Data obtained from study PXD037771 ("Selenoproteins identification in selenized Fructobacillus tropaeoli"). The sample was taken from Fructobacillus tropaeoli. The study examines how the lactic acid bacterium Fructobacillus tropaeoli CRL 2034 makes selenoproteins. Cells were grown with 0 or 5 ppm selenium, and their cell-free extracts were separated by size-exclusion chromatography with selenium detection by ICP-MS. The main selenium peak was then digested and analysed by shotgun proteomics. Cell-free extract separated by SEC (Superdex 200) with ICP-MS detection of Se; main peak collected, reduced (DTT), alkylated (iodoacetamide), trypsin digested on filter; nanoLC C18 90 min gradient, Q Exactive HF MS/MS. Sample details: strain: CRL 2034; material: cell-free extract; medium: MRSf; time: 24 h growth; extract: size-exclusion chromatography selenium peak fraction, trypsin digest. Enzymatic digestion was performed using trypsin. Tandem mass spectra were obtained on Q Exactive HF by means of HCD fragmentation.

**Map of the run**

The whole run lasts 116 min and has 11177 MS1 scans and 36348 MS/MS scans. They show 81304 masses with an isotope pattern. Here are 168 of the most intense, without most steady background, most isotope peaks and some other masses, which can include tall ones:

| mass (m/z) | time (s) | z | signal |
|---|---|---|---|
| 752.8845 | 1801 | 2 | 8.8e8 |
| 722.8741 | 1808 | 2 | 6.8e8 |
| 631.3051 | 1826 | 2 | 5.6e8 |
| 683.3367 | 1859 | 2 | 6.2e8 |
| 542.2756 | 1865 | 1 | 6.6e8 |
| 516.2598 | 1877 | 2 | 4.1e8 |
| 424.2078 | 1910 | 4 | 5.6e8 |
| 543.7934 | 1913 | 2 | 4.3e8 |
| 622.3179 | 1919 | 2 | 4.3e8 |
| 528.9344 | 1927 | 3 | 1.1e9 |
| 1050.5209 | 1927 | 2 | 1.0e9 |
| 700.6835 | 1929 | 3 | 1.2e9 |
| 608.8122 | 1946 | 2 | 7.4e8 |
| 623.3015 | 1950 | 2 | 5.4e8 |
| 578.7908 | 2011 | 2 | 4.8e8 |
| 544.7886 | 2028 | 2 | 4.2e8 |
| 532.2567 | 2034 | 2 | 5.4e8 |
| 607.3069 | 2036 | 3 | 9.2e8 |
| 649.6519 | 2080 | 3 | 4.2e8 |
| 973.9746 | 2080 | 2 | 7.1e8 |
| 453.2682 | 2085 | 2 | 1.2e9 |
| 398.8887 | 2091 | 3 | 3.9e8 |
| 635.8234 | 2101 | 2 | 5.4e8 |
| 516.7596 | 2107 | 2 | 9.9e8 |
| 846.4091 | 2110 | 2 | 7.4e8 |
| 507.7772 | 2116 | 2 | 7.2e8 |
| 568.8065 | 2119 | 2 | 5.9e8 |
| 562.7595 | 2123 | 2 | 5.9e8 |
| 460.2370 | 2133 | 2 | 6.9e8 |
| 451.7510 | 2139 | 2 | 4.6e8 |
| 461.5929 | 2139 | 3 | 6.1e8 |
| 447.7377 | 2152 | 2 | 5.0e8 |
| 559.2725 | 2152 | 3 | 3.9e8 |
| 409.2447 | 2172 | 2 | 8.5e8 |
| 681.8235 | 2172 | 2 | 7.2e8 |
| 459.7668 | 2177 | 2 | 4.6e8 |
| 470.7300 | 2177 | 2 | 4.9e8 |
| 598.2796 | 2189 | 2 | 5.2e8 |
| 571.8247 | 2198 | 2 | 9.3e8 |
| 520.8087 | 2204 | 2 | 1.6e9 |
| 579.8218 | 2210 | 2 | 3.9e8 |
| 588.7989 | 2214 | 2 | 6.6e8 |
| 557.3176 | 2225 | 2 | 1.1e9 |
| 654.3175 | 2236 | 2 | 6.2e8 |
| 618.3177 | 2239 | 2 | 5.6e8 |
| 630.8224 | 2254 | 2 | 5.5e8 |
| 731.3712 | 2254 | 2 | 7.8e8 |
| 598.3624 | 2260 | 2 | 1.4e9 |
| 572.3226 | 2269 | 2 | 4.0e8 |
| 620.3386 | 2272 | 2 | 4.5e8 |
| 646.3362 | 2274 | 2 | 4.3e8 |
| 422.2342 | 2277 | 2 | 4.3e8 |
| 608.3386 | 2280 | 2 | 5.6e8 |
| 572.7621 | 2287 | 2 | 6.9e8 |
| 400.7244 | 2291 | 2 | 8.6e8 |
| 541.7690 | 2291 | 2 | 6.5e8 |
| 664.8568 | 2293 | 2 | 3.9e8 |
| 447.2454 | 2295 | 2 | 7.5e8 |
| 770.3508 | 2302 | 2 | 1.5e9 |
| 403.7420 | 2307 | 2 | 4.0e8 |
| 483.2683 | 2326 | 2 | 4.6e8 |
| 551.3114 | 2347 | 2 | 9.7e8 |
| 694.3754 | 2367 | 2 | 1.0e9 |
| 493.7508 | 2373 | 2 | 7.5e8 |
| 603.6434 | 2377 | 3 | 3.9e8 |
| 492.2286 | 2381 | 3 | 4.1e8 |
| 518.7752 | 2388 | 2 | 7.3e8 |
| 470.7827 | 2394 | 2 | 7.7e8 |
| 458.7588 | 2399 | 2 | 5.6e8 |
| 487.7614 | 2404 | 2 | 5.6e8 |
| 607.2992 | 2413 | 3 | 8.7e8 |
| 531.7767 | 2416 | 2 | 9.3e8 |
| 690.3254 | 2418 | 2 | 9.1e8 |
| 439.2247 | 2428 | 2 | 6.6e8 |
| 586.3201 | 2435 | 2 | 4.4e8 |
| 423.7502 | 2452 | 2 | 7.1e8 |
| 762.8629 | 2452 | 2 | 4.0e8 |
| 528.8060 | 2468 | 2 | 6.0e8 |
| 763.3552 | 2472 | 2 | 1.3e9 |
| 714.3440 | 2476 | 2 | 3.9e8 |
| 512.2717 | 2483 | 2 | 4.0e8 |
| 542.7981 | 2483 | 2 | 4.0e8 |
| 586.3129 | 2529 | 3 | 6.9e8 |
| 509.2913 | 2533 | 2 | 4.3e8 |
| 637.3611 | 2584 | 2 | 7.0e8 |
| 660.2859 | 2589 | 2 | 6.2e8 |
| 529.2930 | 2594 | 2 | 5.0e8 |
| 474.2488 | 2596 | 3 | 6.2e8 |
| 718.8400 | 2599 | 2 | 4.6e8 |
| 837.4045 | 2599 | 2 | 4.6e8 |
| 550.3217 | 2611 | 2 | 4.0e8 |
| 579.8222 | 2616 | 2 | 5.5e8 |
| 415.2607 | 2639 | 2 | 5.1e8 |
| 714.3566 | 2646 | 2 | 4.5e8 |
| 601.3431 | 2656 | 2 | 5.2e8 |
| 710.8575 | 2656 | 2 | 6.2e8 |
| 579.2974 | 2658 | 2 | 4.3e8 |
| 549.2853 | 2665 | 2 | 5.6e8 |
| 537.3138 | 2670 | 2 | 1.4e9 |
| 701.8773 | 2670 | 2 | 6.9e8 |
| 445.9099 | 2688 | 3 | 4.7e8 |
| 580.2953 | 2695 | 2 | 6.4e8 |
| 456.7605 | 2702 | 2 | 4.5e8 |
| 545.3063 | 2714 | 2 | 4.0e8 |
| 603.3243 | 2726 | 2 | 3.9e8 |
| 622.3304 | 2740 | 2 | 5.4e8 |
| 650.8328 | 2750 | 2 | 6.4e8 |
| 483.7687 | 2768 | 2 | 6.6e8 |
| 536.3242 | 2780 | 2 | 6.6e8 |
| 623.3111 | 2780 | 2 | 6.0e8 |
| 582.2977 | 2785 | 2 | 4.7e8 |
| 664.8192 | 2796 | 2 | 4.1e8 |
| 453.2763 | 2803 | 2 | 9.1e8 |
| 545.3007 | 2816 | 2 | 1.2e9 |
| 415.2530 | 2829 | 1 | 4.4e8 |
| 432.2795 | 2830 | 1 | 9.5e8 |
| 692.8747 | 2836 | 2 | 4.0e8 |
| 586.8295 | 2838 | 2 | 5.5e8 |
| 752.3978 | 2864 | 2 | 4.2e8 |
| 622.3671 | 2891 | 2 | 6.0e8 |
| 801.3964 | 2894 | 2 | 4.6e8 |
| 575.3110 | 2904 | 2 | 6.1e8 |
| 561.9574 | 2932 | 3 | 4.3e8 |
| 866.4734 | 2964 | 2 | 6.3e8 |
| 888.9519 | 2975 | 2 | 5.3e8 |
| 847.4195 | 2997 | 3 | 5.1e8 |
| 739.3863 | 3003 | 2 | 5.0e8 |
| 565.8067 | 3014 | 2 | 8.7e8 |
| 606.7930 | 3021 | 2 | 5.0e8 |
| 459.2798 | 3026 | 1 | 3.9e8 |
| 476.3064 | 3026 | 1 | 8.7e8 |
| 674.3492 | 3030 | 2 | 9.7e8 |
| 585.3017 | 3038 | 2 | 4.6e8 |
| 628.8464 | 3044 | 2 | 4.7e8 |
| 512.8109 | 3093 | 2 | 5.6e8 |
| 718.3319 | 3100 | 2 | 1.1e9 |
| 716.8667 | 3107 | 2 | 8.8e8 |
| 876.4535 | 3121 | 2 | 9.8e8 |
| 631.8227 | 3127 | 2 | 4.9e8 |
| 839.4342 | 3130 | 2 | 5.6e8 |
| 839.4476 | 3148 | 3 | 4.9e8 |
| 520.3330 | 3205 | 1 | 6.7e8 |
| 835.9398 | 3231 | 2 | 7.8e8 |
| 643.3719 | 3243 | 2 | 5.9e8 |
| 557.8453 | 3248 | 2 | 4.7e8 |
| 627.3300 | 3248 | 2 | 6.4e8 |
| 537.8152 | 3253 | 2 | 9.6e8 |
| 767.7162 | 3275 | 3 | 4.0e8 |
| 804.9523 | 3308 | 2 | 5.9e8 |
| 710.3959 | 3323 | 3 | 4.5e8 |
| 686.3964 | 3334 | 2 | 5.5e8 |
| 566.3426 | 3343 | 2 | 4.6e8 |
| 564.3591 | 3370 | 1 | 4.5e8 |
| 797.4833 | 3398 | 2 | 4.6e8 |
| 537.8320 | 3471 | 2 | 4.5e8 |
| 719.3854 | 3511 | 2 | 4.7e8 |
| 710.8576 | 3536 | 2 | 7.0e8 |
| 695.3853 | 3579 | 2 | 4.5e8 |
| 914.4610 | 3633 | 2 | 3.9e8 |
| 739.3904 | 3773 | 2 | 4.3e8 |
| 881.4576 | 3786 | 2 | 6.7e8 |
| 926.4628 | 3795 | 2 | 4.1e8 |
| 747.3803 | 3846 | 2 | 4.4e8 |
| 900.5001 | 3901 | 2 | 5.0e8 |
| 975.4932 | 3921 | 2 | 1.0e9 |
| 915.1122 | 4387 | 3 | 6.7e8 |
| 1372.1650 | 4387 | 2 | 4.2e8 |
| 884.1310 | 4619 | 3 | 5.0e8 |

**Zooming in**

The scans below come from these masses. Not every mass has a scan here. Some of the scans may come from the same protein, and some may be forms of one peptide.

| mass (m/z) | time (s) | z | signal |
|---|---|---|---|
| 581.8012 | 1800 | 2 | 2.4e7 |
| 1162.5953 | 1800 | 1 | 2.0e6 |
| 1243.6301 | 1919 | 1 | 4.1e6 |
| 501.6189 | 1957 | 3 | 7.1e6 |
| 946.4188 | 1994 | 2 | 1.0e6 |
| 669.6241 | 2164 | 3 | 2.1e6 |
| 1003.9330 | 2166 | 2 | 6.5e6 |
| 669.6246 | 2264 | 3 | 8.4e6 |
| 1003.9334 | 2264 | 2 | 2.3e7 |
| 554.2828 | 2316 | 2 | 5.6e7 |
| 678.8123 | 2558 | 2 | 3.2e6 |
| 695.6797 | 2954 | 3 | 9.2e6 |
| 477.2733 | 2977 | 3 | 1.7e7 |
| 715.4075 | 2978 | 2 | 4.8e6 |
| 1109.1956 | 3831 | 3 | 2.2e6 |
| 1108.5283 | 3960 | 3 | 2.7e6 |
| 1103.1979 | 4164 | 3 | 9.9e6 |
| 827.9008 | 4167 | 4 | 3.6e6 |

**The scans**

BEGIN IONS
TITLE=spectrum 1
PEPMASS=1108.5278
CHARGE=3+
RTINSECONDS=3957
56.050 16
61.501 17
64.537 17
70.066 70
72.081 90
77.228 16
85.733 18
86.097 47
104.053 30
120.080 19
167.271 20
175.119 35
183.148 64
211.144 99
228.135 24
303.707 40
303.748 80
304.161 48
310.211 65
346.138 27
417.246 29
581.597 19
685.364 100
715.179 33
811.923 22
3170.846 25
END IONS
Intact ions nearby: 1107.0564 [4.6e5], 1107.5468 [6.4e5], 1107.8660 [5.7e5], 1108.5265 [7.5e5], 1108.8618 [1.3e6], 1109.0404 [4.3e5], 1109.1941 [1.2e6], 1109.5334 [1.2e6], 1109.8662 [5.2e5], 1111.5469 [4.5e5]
Assigned peaks:
- y1, 175.119
- y2, 304.161
- y3, 417.246
- y6, 685.364
- internal PL-CO, 183.148
- internal PL, 211.144
- internal NL, 228.135
- internal PLV, 310.211
- P immonium, 70.066
- V immonium, 72.081
- L/I immonium, 86.097
- M immonium, 104.053
- F immonium, 120.080
Peptide matches:
1. VMDSTASSLSMENNM[Oxidation]PLVVFNLNQPGNIER (doubtful)
2. VMDSTASSLSM[Oxidation]ENNMPLVVFNLNQPGNIER (doubtful)
3. VM[Oxidation]DSTASSLSMENNMPLVVFNLNQPGNIER (doubtful)

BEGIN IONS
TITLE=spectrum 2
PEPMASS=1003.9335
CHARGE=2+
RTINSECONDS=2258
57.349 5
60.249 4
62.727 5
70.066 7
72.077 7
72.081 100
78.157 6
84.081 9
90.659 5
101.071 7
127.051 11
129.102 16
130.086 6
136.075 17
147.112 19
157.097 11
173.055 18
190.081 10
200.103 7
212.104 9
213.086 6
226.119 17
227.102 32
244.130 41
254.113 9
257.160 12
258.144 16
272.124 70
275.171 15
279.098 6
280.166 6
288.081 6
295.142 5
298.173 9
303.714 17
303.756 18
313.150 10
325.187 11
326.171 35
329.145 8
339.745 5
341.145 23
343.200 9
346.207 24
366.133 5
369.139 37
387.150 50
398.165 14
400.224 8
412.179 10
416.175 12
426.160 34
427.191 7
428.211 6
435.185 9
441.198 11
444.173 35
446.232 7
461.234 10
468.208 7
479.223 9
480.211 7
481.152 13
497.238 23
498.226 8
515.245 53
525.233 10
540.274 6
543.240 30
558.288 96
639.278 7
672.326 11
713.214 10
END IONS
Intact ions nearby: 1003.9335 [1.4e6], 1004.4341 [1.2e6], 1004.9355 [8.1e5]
Assigned peaks:
- y1, 147.112
- y2, 275.171
- y3, 346.207
- y4, 461.234
- y5, 558.288
- y6, 672.326
- b2, 173.055
- b3, 272.124
- b4, 387.150
- b5, 444.173
- b6, 543.240
- y1-H2O, 129.102
- y1-NH3, 130.086
- y2-H2O, 257.160
- y2-NH3, 258.144
- y5-H2O, 540.274
- b3-H2O, 254.113
- b4-H2O, 369.139
- b5-H2O, 426.160
- b6-H2O, 525.233
- a3, 244.130
- a5, 416.175
- a6, 515.245
- internal GV, 157.097
- internal AQ, 200.103
- internal PN, 212.104
- internal DP, 213.086
- internal YD, 279.098
- internal PNT-H2O, 295.142
- internal PNT, 313.150
- internal GVDG, 329.145
- internal NPDA, 398.165
- internal PDAQ, 412.179
- internal PNTN, 427.191
- internal DGVY, 435.185
- internal YDSD, 481.152
- P immonium, 70.066
- V immonium, 72.081
- K-NH3 immonium, 84.081
- Q immonium, 101.071
- Y immonium, 136.075
Peptide matches:
1. N[Deamidated]GVDGVYDSDPNTNPDAQK (confident)

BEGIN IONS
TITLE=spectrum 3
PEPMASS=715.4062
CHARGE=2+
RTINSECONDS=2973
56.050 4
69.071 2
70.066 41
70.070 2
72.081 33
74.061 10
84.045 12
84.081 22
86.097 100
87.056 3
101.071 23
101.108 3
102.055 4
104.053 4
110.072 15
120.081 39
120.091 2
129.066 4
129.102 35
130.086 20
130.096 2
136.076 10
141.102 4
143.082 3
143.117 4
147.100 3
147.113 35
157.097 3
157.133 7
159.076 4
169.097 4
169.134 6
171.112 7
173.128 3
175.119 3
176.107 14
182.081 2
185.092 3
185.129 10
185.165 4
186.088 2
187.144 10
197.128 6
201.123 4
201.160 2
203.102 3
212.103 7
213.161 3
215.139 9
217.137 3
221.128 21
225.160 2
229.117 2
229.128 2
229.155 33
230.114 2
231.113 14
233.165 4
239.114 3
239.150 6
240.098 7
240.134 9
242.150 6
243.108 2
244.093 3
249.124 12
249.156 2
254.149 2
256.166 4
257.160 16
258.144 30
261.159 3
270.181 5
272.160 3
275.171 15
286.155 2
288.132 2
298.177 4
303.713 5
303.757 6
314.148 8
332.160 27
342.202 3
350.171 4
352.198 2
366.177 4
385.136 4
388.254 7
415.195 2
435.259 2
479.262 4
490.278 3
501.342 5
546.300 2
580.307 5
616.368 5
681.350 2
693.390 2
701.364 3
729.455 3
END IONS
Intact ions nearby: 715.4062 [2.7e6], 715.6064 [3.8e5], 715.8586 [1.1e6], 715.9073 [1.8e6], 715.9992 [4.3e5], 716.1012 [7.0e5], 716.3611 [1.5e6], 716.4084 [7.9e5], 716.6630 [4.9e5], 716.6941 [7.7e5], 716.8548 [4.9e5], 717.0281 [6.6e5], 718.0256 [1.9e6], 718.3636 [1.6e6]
Assigned peaks:
- y1, 147.113
- y2, 275.171
- y3, 388.254
- y4, 501.342
- y5, 616.368
- y6, 729.455
- b2, 249.124
- b3, 350.171
- b6, 701.364
- y1-H2O, 129.102
- y1-NH3, 130.086
- y2-H2O, 257.160
- y2-NH3, 258.144
- b2-H2O, 231.113
- b3-H2O, 332.160
- b5-H2O, 546.300
- a2, 221.128
- internal TT-H2O, 185.092
- internal TL-CO, 187.144
- internal TL-H2O, 197.128
- internal LD-CO, 201.123
- internal TT, 203.102
- internal TL, 215.139
- internal LD, 229.117
- internal TH, 239.114
- internal IQ, 242.150
- internal LDI, 342.202
- internal LTH, 352.198
- internal HLD, 366.177
- internal HLDI, 479.262
- T immonium, 74.061
- Q-NH3 immonium, 84.045
- K-NH3 immonium, 84.081
- L/I immonium, 86.097
- Q immonium, 101.071
- K immonium, 101.108
- H immonium, 110.072
- F immonium, 120.081
Peptide matches:
1. FTTLTHLDIIQK (confident)

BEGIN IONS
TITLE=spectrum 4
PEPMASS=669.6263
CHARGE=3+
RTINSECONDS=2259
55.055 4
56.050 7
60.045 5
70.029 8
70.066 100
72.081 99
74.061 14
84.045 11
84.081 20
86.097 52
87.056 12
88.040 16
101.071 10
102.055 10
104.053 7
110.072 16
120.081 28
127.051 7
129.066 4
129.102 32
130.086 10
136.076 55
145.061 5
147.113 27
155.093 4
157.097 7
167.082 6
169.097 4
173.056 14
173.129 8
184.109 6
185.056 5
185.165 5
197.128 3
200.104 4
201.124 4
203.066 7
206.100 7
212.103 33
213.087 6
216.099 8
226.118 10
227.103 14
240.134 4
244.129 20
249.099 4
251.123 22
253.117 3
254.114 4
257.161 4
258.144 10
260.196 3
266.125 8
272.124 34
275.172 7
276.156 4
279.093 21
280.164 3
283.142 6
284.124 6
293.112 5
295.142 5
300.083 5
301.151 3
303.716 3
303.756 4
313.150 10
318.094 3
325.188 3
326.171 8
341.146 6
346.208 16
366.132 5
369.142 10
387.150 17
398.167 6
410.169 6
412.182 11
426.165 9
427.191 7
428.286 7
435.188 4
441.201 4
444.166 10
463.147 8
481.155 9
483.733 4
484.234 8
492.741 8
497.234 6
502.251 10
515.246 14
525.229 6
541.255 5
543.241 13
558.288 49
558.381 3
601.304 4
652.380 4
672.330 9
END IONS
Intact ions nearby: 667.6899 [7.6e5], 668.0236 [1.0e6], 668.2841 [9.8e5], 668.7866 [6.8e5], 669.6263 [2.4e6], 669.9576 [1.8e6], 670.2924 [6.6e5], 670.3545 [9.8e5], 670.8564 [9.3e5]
Same neutral mass as scan 2, at another charge and at about the same time. Shared peaks include scan 2's b3, b4, b6, y1, y2, y3, y5 and y6.
Assigned peaks:
- y1, 147.113
- y1^2, 74.061
- y2, 275.172
- y3, 346.208
- y5, 558.288
- y6, 672.330
- y9^2, 492.741
- b2, 173.056
- b3, 272.124
- b4, 387.150
- b6, 543.241
- y1-H2O, 129.102
- y1-NH3, 130.086
- y2-H2O, 257.161
- y2-NH3, 258.144
- y9-H2O^2, 483.733
- b3-H2O, 254.114
- b4-H2O, 369.142
- b5-H2O, 426.165
- b6-H2O, 525.229
- a1, 88.040
- a2, 145.061
- a3, 244.129
- a6, 515.246
- internal GV, 157.097
- internal PN-CO, 184.109
- internal DS-H2O, 185.056
- internal AQ, 200.104
- internal DS, 203.066
- internal PN, 212.103
- internal DP, 213.087
- internal NT, 216.099
- internal PDA, 284.124
- internal PNT-H2O, 295.142
- internal DSD-H2O, 300.083
- internal PNT, 313.150
- internal DSD, 318.094
- internal YDS, 366.132
- internal NPDA, 398.167
- internal PDAQ, 412.182
- internal PNTN, 427.191
- internal DGVY, 435.188
- internal YDSD, 481.155
- S immonium, 60.045
- P immonium, 70.066
- V immonium, 72.081
- Q-NH3 immonium, 84.045
- K-NH3 immonium, 84.081
- N immonium, 87.056
- Q immonium, 101.071
- Y immonium, 136.076
Peptide matches:
1. N[Deamidated]GVDGVYDSDPNTNPDAQK (confident)

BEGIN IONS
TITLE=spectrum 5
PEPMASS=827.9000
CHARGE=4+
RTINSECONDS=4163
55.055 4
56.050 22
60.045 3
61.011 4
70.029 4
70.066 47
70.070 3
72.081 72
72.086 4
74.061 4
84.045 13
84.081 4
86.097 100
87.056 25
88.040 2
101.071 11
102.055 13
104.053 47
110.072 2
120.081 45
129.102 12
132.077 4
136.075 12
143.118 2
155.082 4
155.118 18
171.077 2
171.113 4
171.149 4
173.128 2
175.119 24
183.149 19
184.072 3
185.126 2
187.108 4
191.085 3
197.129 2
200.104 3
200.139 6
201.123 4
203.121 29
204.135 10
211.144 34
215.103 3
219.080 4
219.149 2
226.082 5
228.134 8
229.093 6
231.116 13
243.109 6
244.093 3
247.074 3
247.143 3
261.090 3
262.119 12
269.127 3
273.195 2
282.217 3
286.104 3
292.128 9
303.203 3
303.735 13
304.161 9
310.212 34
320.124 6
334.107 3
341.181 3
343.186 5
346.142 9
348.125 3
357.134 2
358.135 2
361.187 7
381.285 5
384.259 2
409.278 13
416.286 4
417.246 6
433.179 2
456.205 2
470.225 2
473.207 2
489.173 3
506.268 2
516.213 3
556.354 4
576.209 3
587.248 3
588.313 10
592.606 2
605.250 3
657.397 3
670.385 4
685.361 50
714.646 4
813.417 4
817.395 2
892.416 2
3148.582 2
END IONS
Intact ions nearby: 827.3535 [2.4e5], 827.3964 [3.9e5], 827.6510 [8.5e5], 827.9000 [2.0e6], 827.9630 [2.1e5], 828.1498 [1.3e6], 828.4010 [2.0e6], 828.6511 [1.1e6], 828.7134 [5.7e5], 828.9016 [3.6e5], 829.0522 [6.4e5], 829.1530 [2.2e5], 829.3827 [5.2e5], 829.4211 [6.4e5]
Assigned peaks:
- y1, 175.119
- y2, 304.161
- y3, 417.246
- y5, 588.313
- y6, 685.361
- y6^2, 343.186
- y7, 813.417
- b2, 231.116
- b3, 346.142
- b4, 433.179
- b6, 605.250
- b9, 892.416
- b5-H2O, 516.213
- b6-H2O, 587.248
- a2, 203.121
- internal PG, 155.082
- internal SL-CO, 173.128
- internal PL-CO, 183.149
- internal SM-CO, 191.085
- internal NL-CO, 200.139
- internal SL, 201.123
- internal PL, 211.144
- internal SM, 219.080
- internal VF-CO, 219.149
- internal EN-H2O, 226.082
- internal NL, 228.134
- internal NN, 229.093
- internal NQ, 243.109
- internal EN, 244.093
- internal MD, 247.074
- internal VF, 247.143
- internal ME, 261.090
- internal FN, 262.119
- internal PLV, 310.212
- internal MDS, 334.107
- internal ENN, 358.135
- internal VFN, 361.187
- internal PLVV, 409.278
- internal MENN, 489.173
- S immonium, 60.045
- P immonium, 70.066
- V immonium, 72.081
- T immonium, 74.061
- E-H2O immonium, 84.045
- L/I immonium, 86.097
- N immonium, 87.056
- D immonium, 88.040
- Q immonium, 101.071
- E immonium, 102.055
- M immonium, 104.053
- F immonium, 120.081
Peptide matches:
1. VMDSTASSLSMENNMPLVVFNLNQPGNIER isolated at M+1 (leaning)

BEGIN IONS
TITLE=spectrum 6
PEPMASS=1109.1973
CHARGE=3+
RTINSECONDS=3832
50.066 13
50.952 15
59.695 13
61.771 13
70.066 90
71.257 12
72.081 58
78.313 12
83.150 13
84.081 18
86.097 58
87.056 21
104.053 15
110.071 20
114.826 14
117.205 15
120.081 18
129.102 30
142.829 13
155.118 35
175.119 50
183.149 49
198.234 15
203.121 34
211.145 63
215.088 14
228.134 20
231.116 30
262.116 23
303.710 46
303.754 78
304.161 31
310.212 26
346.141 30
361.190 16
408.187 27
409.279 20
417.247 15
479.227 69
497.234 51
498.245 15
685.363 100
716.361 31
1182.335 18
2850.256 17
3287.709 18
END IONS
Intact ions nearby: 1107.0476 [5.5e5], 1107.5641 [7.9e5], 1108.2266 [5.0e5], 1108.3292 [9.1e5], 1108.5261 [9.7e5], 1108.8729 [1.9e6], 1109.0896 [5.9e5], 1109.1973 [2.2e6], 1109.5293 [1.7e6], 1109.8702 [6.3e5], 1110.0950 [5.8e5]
Assigned peaks:
- y1, 175.119
- y2, 304.161
- y3, 417.247
- y6, 685.363
- b2, 231.116
- b3, 346.141
- a2, 203.121
- internal PLV, 310.212
- internal PLVV, 409.279
- P immonium, 70.066
- V immonium, 72.081
- L/I immonium, 86.097
- N immonium, 87.056
- M immonium, 104.053
- F immonium, 120.081
Peptide matches:
1. VMDSTASSLSMENNM[Oxidation]PLVVFNLNQPGNIER isolated at M+2 (doubtful)
2. VMDSTASSLSM[Oxidation]ENNMPLVVFNLNQPGNIER isolated at M+2 (doubtful)

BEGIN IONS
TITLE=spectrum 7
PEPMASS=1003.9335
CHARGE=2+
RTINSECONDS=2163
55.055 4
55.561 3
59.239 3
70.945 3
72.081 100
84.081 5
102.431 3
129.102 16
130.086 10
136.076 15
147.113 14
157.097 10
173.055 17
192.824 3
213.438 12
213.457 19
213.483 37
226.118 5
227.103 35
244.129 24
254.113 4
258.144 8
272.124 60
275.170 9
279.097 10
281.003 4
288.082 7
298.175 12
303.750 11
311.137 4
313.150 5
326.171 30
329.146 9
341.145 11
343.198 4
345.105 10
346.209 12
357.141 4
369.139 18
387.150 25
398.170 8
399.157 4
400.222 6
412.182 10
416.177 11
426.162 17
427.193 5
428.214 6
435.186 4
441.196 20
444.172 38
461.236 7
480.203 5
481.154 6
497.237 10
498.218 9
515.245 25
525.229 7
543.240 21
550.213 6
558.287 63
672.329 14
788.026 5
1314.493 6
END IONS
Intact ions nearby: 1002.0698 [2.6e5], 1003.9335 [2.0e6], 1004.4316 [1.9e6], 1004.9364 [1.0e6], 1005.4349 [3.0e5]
Same precursor as scan 2, but 2 min earlier. The peaks in common include scan 2's b5, b6, y1, y2, y3, y4, y5 and y6.
Assigned peaks:
- y1, 147.113
- y2, 275.170
- y3, 346.209
- y4, 461.236
- y5, 558.287
- y6, 672.329
- b2, 173.055
- b3, 272.124
- b4, 387.150
- b5, 444.172
- b6, 543.240
- y1-H2O, 129.102
- y1-NH3, 130.086
- y2-NH3, 258.144
- b3-H2O, 254.113
- b4-H2O, 369.139
- b5-H2O, 426.162
- b6-H2O, 525.229
- a3, 244.129
- a5, 416.177
- a6, 515.245
- internal GV, 157.097
- internal YD, 279.097
- internal PNT, 313.150
- internal GVDG, 329.146
- internal NPDA, 398.170
- internal PDAQ, 412.182
- internal PNTN, 427.193
- internal DGVY, 435.186
- internal YDSD, 481.154
- V immonium, 72.081
- K-NH3 immonium, 84.081
- Y immonium, 136.076
Peptide matches:
1. N[Deamidated]GVDGVYDSDPNTNPDAQK (confident)

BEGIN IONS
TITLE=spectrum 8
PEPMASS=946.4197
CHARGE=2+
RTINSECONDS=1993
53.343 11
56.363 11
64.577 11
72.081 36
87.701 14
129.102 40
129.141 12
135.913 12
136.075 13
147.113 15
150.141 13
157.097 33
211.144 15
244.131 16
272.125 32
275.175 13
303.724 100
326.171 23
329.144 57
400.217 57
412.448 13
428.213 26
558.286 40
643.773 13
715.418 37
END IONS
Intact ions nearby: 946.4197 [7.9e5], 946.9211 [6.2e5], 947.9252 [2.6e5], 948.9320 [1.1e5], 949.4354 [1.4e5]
Relative to scan 2, this peptide measures about 115.03 Da lighter. Shared peaks include that scan's y1, y2 and y5. Shifted by that mass: scan 2's b3 to 157.097 (b2 here), b4 to 272.125 (b3 here), b5 to 329.144 (b4 here), b6 to 428.213 (b5 here).
Assigned peaks:
- y1, 147.113
- y2, 275.175
- y5, 558.286
- b2, 157.097
- b3, 272.125
- b4, 329.144
- b5, 428.213
- a2, 129.102
- a3, 244.131
- a5, 400.217
- V immonium, 72.081
- Y immonium, 136.075
Peptide matches:
1. GVDGVYDSDPNTNPDAQK (fairly confident)

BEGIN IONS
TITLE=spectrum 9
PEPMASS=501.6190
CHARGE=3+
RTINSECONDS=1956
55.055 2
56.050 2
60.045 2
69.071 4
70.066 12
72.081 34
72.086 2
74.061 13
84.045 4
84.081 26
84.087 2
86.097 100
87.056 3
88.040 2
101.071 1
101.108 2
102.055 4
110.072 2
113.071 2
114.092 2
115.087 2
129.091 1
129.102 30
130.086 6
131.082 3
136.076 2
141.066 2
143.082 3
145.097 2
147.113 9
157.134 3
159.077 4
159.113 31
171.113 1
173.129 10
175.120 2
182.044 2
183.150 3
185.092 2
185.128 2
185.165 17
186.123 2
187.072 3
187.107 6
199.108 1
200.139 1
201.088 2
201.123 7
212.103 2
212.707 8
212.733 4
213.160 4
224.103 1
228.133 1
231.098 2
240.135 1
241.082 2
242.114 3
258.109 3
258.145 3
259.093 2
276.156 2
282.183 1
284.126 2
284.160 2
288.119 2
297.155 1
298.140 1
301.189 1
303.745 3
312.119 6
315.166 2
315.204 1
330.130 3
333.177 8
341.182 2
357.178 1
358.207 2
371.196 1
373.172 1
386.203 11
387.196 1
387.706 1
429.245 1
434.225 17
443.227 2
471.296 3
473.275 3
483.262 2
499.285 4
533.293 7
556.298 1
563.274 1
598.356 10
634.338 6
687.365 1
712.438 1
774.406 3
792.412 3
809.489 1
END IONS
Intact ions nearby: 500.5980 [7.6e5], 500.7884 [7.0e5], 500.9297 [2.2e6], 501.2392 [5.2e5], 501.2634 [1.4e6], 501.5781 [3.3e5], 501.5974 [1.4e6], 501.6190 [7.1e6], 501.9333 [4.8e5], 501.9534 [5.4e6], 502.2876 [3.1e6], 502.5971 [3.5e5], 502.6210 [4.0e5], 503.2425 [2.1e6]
Assigned peaks:
- y1, 147.113
- y1^2, 74.061
- y2, 276.156
- y3, 333.177
- y4, 434.225
- y5, 533.293
- y6, 634.338
- y8, 792.412
- b2, 213.160
- b6, 598.356
- y1-H2O, 129.102
- y1-NH3, 130.086
- y2-H2O, 258.145
- y3-H2O, 315.166
- y8-H2O, 774.406
- y8-H2O^2, 387.706
- a2, 185.165
- internal GT-CO, 131.082
- internal GT-H2O, 141.066
- internal AI-CO, 157.134
- internal GT, 159.077
- internal IG, 171.113
- internal TV-CO, 173.129
- internal AI, 185.128
- internal KG, 186.123
- internal GE, 187.072
- internal EA, 201.088
- internal TV, 201.123
- internal GEA, 258.109
- internal TGE, 288.119
- internal KGEA, 386.203
- V immonium, 72.081
- E-H2O immonium, 84.045
- K-NH3 immonium, 84.081
- L/I immonium, 86.097
- K immonium, 101.108
- E immonium, 102.055
Peptide matches:
1. VIKGEAIGTTVTGEK (confident)

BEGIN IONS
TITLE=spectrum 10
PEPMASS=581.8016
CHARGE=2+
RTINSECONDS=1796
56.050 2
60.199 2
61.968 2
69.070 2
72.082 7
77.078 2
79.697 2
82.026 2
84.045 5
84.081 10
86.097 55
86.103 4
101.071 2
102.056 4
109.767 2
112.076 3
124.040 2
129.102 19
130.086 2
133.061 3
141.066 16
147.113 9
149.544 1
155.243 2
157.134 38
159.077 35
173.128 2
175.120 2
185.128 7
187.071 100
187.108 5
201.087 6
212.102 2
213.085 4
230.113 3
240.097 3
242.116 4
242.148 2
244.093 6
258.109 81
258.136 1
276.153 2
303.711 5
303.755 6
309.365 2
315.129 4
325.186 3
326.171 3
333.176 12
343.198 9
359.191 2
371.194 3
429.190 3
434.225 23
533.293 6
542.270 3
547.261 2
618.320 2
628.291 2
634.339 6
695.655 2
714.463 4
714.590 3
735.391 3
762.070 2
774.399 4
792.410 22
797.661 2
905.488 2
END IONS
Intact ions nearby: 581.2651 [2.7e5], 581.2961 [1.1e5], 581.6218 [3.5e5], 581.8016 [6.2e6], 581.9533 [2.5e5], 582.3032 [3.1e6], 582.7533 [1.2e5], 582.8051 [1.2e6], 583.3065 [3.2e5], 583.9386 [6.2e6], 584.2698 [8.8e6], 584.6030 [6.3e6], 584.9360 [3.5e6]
Relative to scan 9, the neutral mass is about 340.25 Da lighter. The peaks in common include scan 9's y1, y2, y3, y4, y5, y6 and y8. Moved by the same mass: scan 9's b6 to 258.109 (b3 here).
Assigned peaks:
- y1, 147.113
- y2, 276.153
- y3, 333.176
- y4, 434.225
- y5, 533.293
- y6, 634.339
- y7, 735.391
- y8, 792.410
- y9, 905.488
- b2, 187.071
- b3, 258.109
- b4, 371.194
- y1-H2O, 129.102
- y1-NH3, 130.086
- y7-H2O^2, 359.191
- y8-H2O, 774.399
- b3-H2O, 240.097
- a2, 159.077
- a3, 230.113
- a4, 343.198
- internal AI-CO, 157.134
- internal AI, 185.128
- internal EA, 201.087
- internal AIG, 242.148
- V immonium, 72.082
- E-H2O immonium, 84.045
- K-NH3 immonium, 84.081
- L/I immonium, 86.097
- E immonium, 102.056
Peptide matches:
1. GEAIGTTVTGEK (confident)

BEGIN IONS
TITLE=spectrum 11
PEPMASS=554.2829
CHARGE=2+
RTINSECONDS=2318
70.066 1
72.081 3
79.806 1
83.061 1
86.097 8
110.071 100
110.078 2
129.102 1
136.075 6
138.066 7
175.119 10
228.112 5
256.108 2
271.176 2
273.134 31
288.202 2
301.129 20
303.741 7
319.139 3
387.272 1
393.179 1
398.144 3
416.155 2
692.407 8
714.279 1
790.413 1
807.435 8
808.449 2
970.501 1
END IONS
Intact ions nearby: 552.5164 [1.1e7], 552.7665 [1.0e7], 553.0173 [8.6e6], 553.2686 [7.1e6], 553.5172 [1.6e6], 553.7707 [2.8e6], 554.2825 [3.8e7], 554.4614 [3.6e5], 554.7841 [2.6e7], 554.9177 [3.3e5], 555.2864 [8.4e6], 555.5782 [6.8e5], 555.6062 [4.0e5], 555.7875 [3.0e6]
Assigned peaks:
- y1, 175.119
- y3, 387.272
- y6, 807.435
- y7, 970.501
- b2, 301.129
- y6-NH3, 790.413
- a2, 273.134
- V immonium, 72.081
- L/I immonium, 86.097
- H immonium, 110.071
- Y immonium, 136.075
Peptide matches:
1. HYQYELVR (fairly confident)

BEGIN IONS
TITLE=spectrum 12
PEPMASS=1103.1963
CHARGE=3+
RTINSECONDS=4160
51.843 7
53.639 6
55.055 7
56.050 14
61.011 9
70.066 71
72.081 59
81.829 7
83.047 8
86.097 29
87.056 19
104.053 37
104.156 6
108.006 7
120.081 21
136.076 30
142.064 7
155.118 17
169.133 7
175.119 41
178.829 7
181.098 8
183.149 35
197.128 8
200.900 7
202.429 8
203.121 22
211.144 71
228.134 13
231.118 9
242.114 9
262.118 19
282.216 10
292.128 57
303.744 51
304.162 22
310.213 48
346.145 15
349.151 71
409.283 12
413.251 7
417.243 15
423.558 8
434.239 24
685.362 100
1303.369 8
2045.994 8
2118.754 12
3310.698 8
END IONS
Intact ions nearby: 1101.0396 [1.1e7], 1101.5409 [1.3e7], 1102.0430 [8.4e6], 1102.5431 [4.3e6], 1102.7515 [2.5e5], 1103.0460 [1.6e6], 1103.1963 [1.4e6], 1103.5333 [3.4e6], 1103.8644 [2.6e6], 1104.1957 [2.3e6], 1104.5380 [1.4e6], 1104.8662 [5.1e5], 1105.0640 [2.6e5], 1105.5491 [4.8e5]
Assigned peaks:
- y1, 175.119
- y2, 304.162
- y3, 417.243
- y6, 685.362
- b2, 231.118
- b3, 346.145
- a2, 203.121
- internal PL-CO, 183.149
- internal PL, 211.144
- internal NL, 228.134
- internal FN, 262.118
- internal PLV, 310.213
- internal PLVV, 409.283
- P immonium, 70.066
- V immonium, 72.081
- L/I immonium, 86.097
- N immonium, 87.056
- M immonium, 104.053
- F immonium, 120.081
Peptide matches:
1. VMDSTASSLSMENNMPLVVFNLNQPGNIER (tentative)

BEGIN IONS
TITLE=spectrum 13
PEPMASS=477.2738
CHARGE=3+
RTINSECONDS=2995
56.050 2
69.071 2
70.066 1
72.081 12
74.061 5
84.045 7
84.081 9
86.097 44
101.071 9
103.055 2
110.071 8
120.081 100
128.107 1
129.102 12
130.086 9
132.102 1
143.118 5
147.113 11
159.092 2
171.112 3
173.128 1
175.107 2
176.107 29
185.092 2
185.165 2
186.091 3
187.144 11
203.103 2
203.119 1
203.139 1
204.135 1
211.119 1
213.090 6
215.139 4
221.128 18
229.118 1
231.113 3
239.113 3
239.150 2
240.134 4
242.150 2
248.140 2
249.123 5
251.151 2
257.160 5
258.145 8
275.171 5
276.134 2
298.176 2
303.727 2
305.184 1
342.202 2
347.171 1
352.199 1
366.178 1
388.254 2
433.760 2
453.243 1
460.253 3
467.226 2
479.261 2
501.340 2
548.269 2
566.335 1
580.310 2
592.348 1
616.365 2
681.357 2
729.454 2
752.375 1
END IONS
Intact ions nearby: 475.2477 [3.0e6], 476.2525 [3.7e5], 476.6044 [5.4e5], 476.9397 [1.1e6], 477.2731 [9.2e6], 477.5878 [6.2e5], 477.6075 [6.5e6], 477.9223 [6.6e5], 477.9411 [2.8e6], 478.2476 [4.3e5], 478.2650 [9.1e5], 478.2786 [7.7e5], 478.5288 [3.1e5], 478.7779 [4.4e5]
Same neutral mass as scan 3, at another charge and at about the same time. The peaks in common include that scan's b2, y1, y2, y3, y4, y5 and y6.
Assigned peaks:
- y1, 147.113
- y1^2, 74.061
- y2, 275.171
- y3, 388.254
- y4, 501.340
- y5, 616.365
- y6, 729.454
- y7^2, 433.760
- b2, 249.123
- y1-H2O, 129.102
- y1-NH3, 130.086
- y2-H2O, 257.160
- y2-NH3, 258.145
- b2-H2O, 231.113
- a2, 221.128
- internal TT-CO, 175.107
- internal TT-H2O, 185.092
- internal TL-CO, 187.144
- internal TT, 203.103
- internal TH-CO, 211.119
- internal TL, 215.139
- internal LD, 229.118
- internal TH, 239.113
- internal IQ, 242.150
- internal HL, 251.151
- internal LDI, 342.202
- internal LTH, 352.199
- internal HLD, 366.178
- internal TLTH, 453.243
- internal THLD, 467.226
- internal HLDI, 479.261
- Q-NH3 immonium, 84.045
- K-NH3 immonium, 84.081
- L/I immonium, 86.097
- Q immonium, 101.071
- H immonium, 110.071
- F immonium, 120.081
Peptide matches:
1. FTTLTHLDIIQK (confident)

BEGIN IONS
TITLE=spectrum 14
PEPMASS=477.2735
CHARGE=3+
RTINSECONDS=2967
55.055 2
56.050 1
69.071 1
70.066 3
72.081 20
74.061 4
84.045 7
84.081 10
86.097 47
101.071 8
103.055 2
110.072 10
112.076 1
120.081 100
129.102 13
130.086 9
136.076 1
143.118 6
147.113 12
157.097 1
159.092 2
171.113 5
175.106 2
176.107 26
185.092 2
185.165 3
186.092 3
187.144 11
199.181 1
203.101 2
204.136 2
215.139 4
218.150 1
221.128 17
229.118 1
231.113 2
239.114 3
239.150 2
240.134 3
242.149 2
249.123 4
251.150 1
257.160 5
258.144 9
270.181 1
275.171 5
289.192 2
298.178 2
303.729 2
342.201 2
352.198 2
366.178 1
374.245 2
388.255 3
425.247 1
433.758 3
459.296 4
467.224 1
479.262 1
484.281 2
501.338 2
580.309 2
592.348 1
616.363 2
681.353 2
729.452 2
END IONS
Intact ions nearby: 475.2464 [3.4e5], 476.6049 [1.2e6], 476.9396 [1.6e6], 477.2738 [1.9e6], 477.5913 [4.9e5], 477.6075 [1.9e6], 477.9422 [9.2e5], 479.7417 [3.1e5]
Same neutral mass as scan 3, in a different charge state and at about the same time. Shared peaks include scan 3's b2, y1, y2, y3, y4, y5 and y6.
Assigned peaks:
- y1, 147.113
- y1^2, 74.061
- y2, 275.171
- y3, 388.255
- y4, 501.338
- y5, 616.363
- y6, 729.452
- y7^2, 433.758
- y8^2, 484.281
- b2, 249.123
- y1-H2O, 129.102
- y1-NH3, 130.086
- y2-H2O, 257.160
- y2-NH3, 258.144
- y7-NH3^2, 425.247
- b2-H2O, 231.113
- a2, 221.128
- internal TT-CO, 175.106
- internal TT-H2O, 185.092
- internal TL-CO, 187.144
- internal TT, 203.101
- internal TL, 215.139
- internal LD, 229.118
- internal TH, 239.114
- internal IQ, 242.149
- internal HL, 251.150
- internal LDI, 342.201
- internal LTH, 352.198
- internal HLD, 366.178
- internal THLD, 467.224
- internal HLDI, 479.262
- Q-NH3 immonium, 84.045
- K-NH3 immonium, 84.081
- L/I immonium, 86.097
- Q immonium, 101.071
- H immonium, 110.072
- F immonium, 120.081
Peptide matches:
1. FTTLTHLDIIQK (confident)

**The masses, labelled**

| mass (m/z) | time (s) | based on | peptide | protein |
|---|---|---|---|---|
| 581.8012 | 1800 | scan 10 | GEAIGTTVTGEK | pyrH |
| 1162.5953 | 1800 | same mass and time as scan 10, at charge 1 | GEAIGTTVTGEK | pyrH |
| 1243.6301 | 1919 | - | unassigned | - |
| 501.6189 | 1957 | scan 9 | VIKGEAIGTTVTGEK | pyrH |
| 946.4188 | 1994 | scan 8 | GVDGVYDSDPNTNPDAQK | pyrH |
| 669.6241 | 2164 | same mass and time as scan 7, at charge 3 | N[Deamidated]GVDGVYDSDPNTNPDAQK | pyrH |
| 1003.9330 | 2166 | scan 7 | N[Deamidated]GVDGVYDSDPNTNPDAQK | pyrH |
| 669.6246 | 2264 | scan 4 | N[Deamidated]GVDGVYDSDPNTNPDAQK | pyrH |
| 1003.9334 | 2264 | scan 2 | N[Deamidated]GVDGVYDSDPNTNPDAQK | pyrH |
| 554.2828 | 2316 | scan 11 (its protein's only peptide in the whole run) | HYQYELVR | DNA-directed RNA polymerase beta subunit (A0A3F3H163) (rests on one peptide) |
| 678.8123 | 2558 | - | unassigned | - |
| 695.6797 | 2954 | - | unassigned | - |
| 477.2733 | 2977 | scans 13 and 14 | FTTLTHLDIIQK | pyrH |
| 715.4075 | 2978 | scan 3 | FTTLTHLDIIQK | pyrH |
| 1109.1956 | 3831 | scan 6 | VMDSTASSLSMENNM[Oxidation]PLVVFNLNQPGNIER isolated at M+2 (only a guess) | pyrH, if the peptide is right |
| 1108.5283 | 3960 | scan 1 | VMDSTASSLSMENNM[Oxidation]PLVVFNLNQPGNIER (only a guess) | pyrH, if the peptide is right |
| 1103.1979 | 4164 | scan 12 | VMDSTASSLSMENNMPLVVFNLNQPGNIER (uncertain) | pyrH, if the peptide is right |
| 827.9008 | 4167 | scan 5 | VMDSTASSLSMENNMPLVVFNLNQPGNIER isolated at M+1 (uncertain) | pyrH, if the peptide is right |

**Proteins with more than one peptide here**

- Scans 2, 3, 4, 7, 8, 9, 10, 13 and 14: 5 peptides of Uridylate kinase (pyrH, A0A3F3GXV0). These scans cover residues 163-193 and 227-241 of its 241 residues. Scans 1, 5, 6 and 12 may belong here too.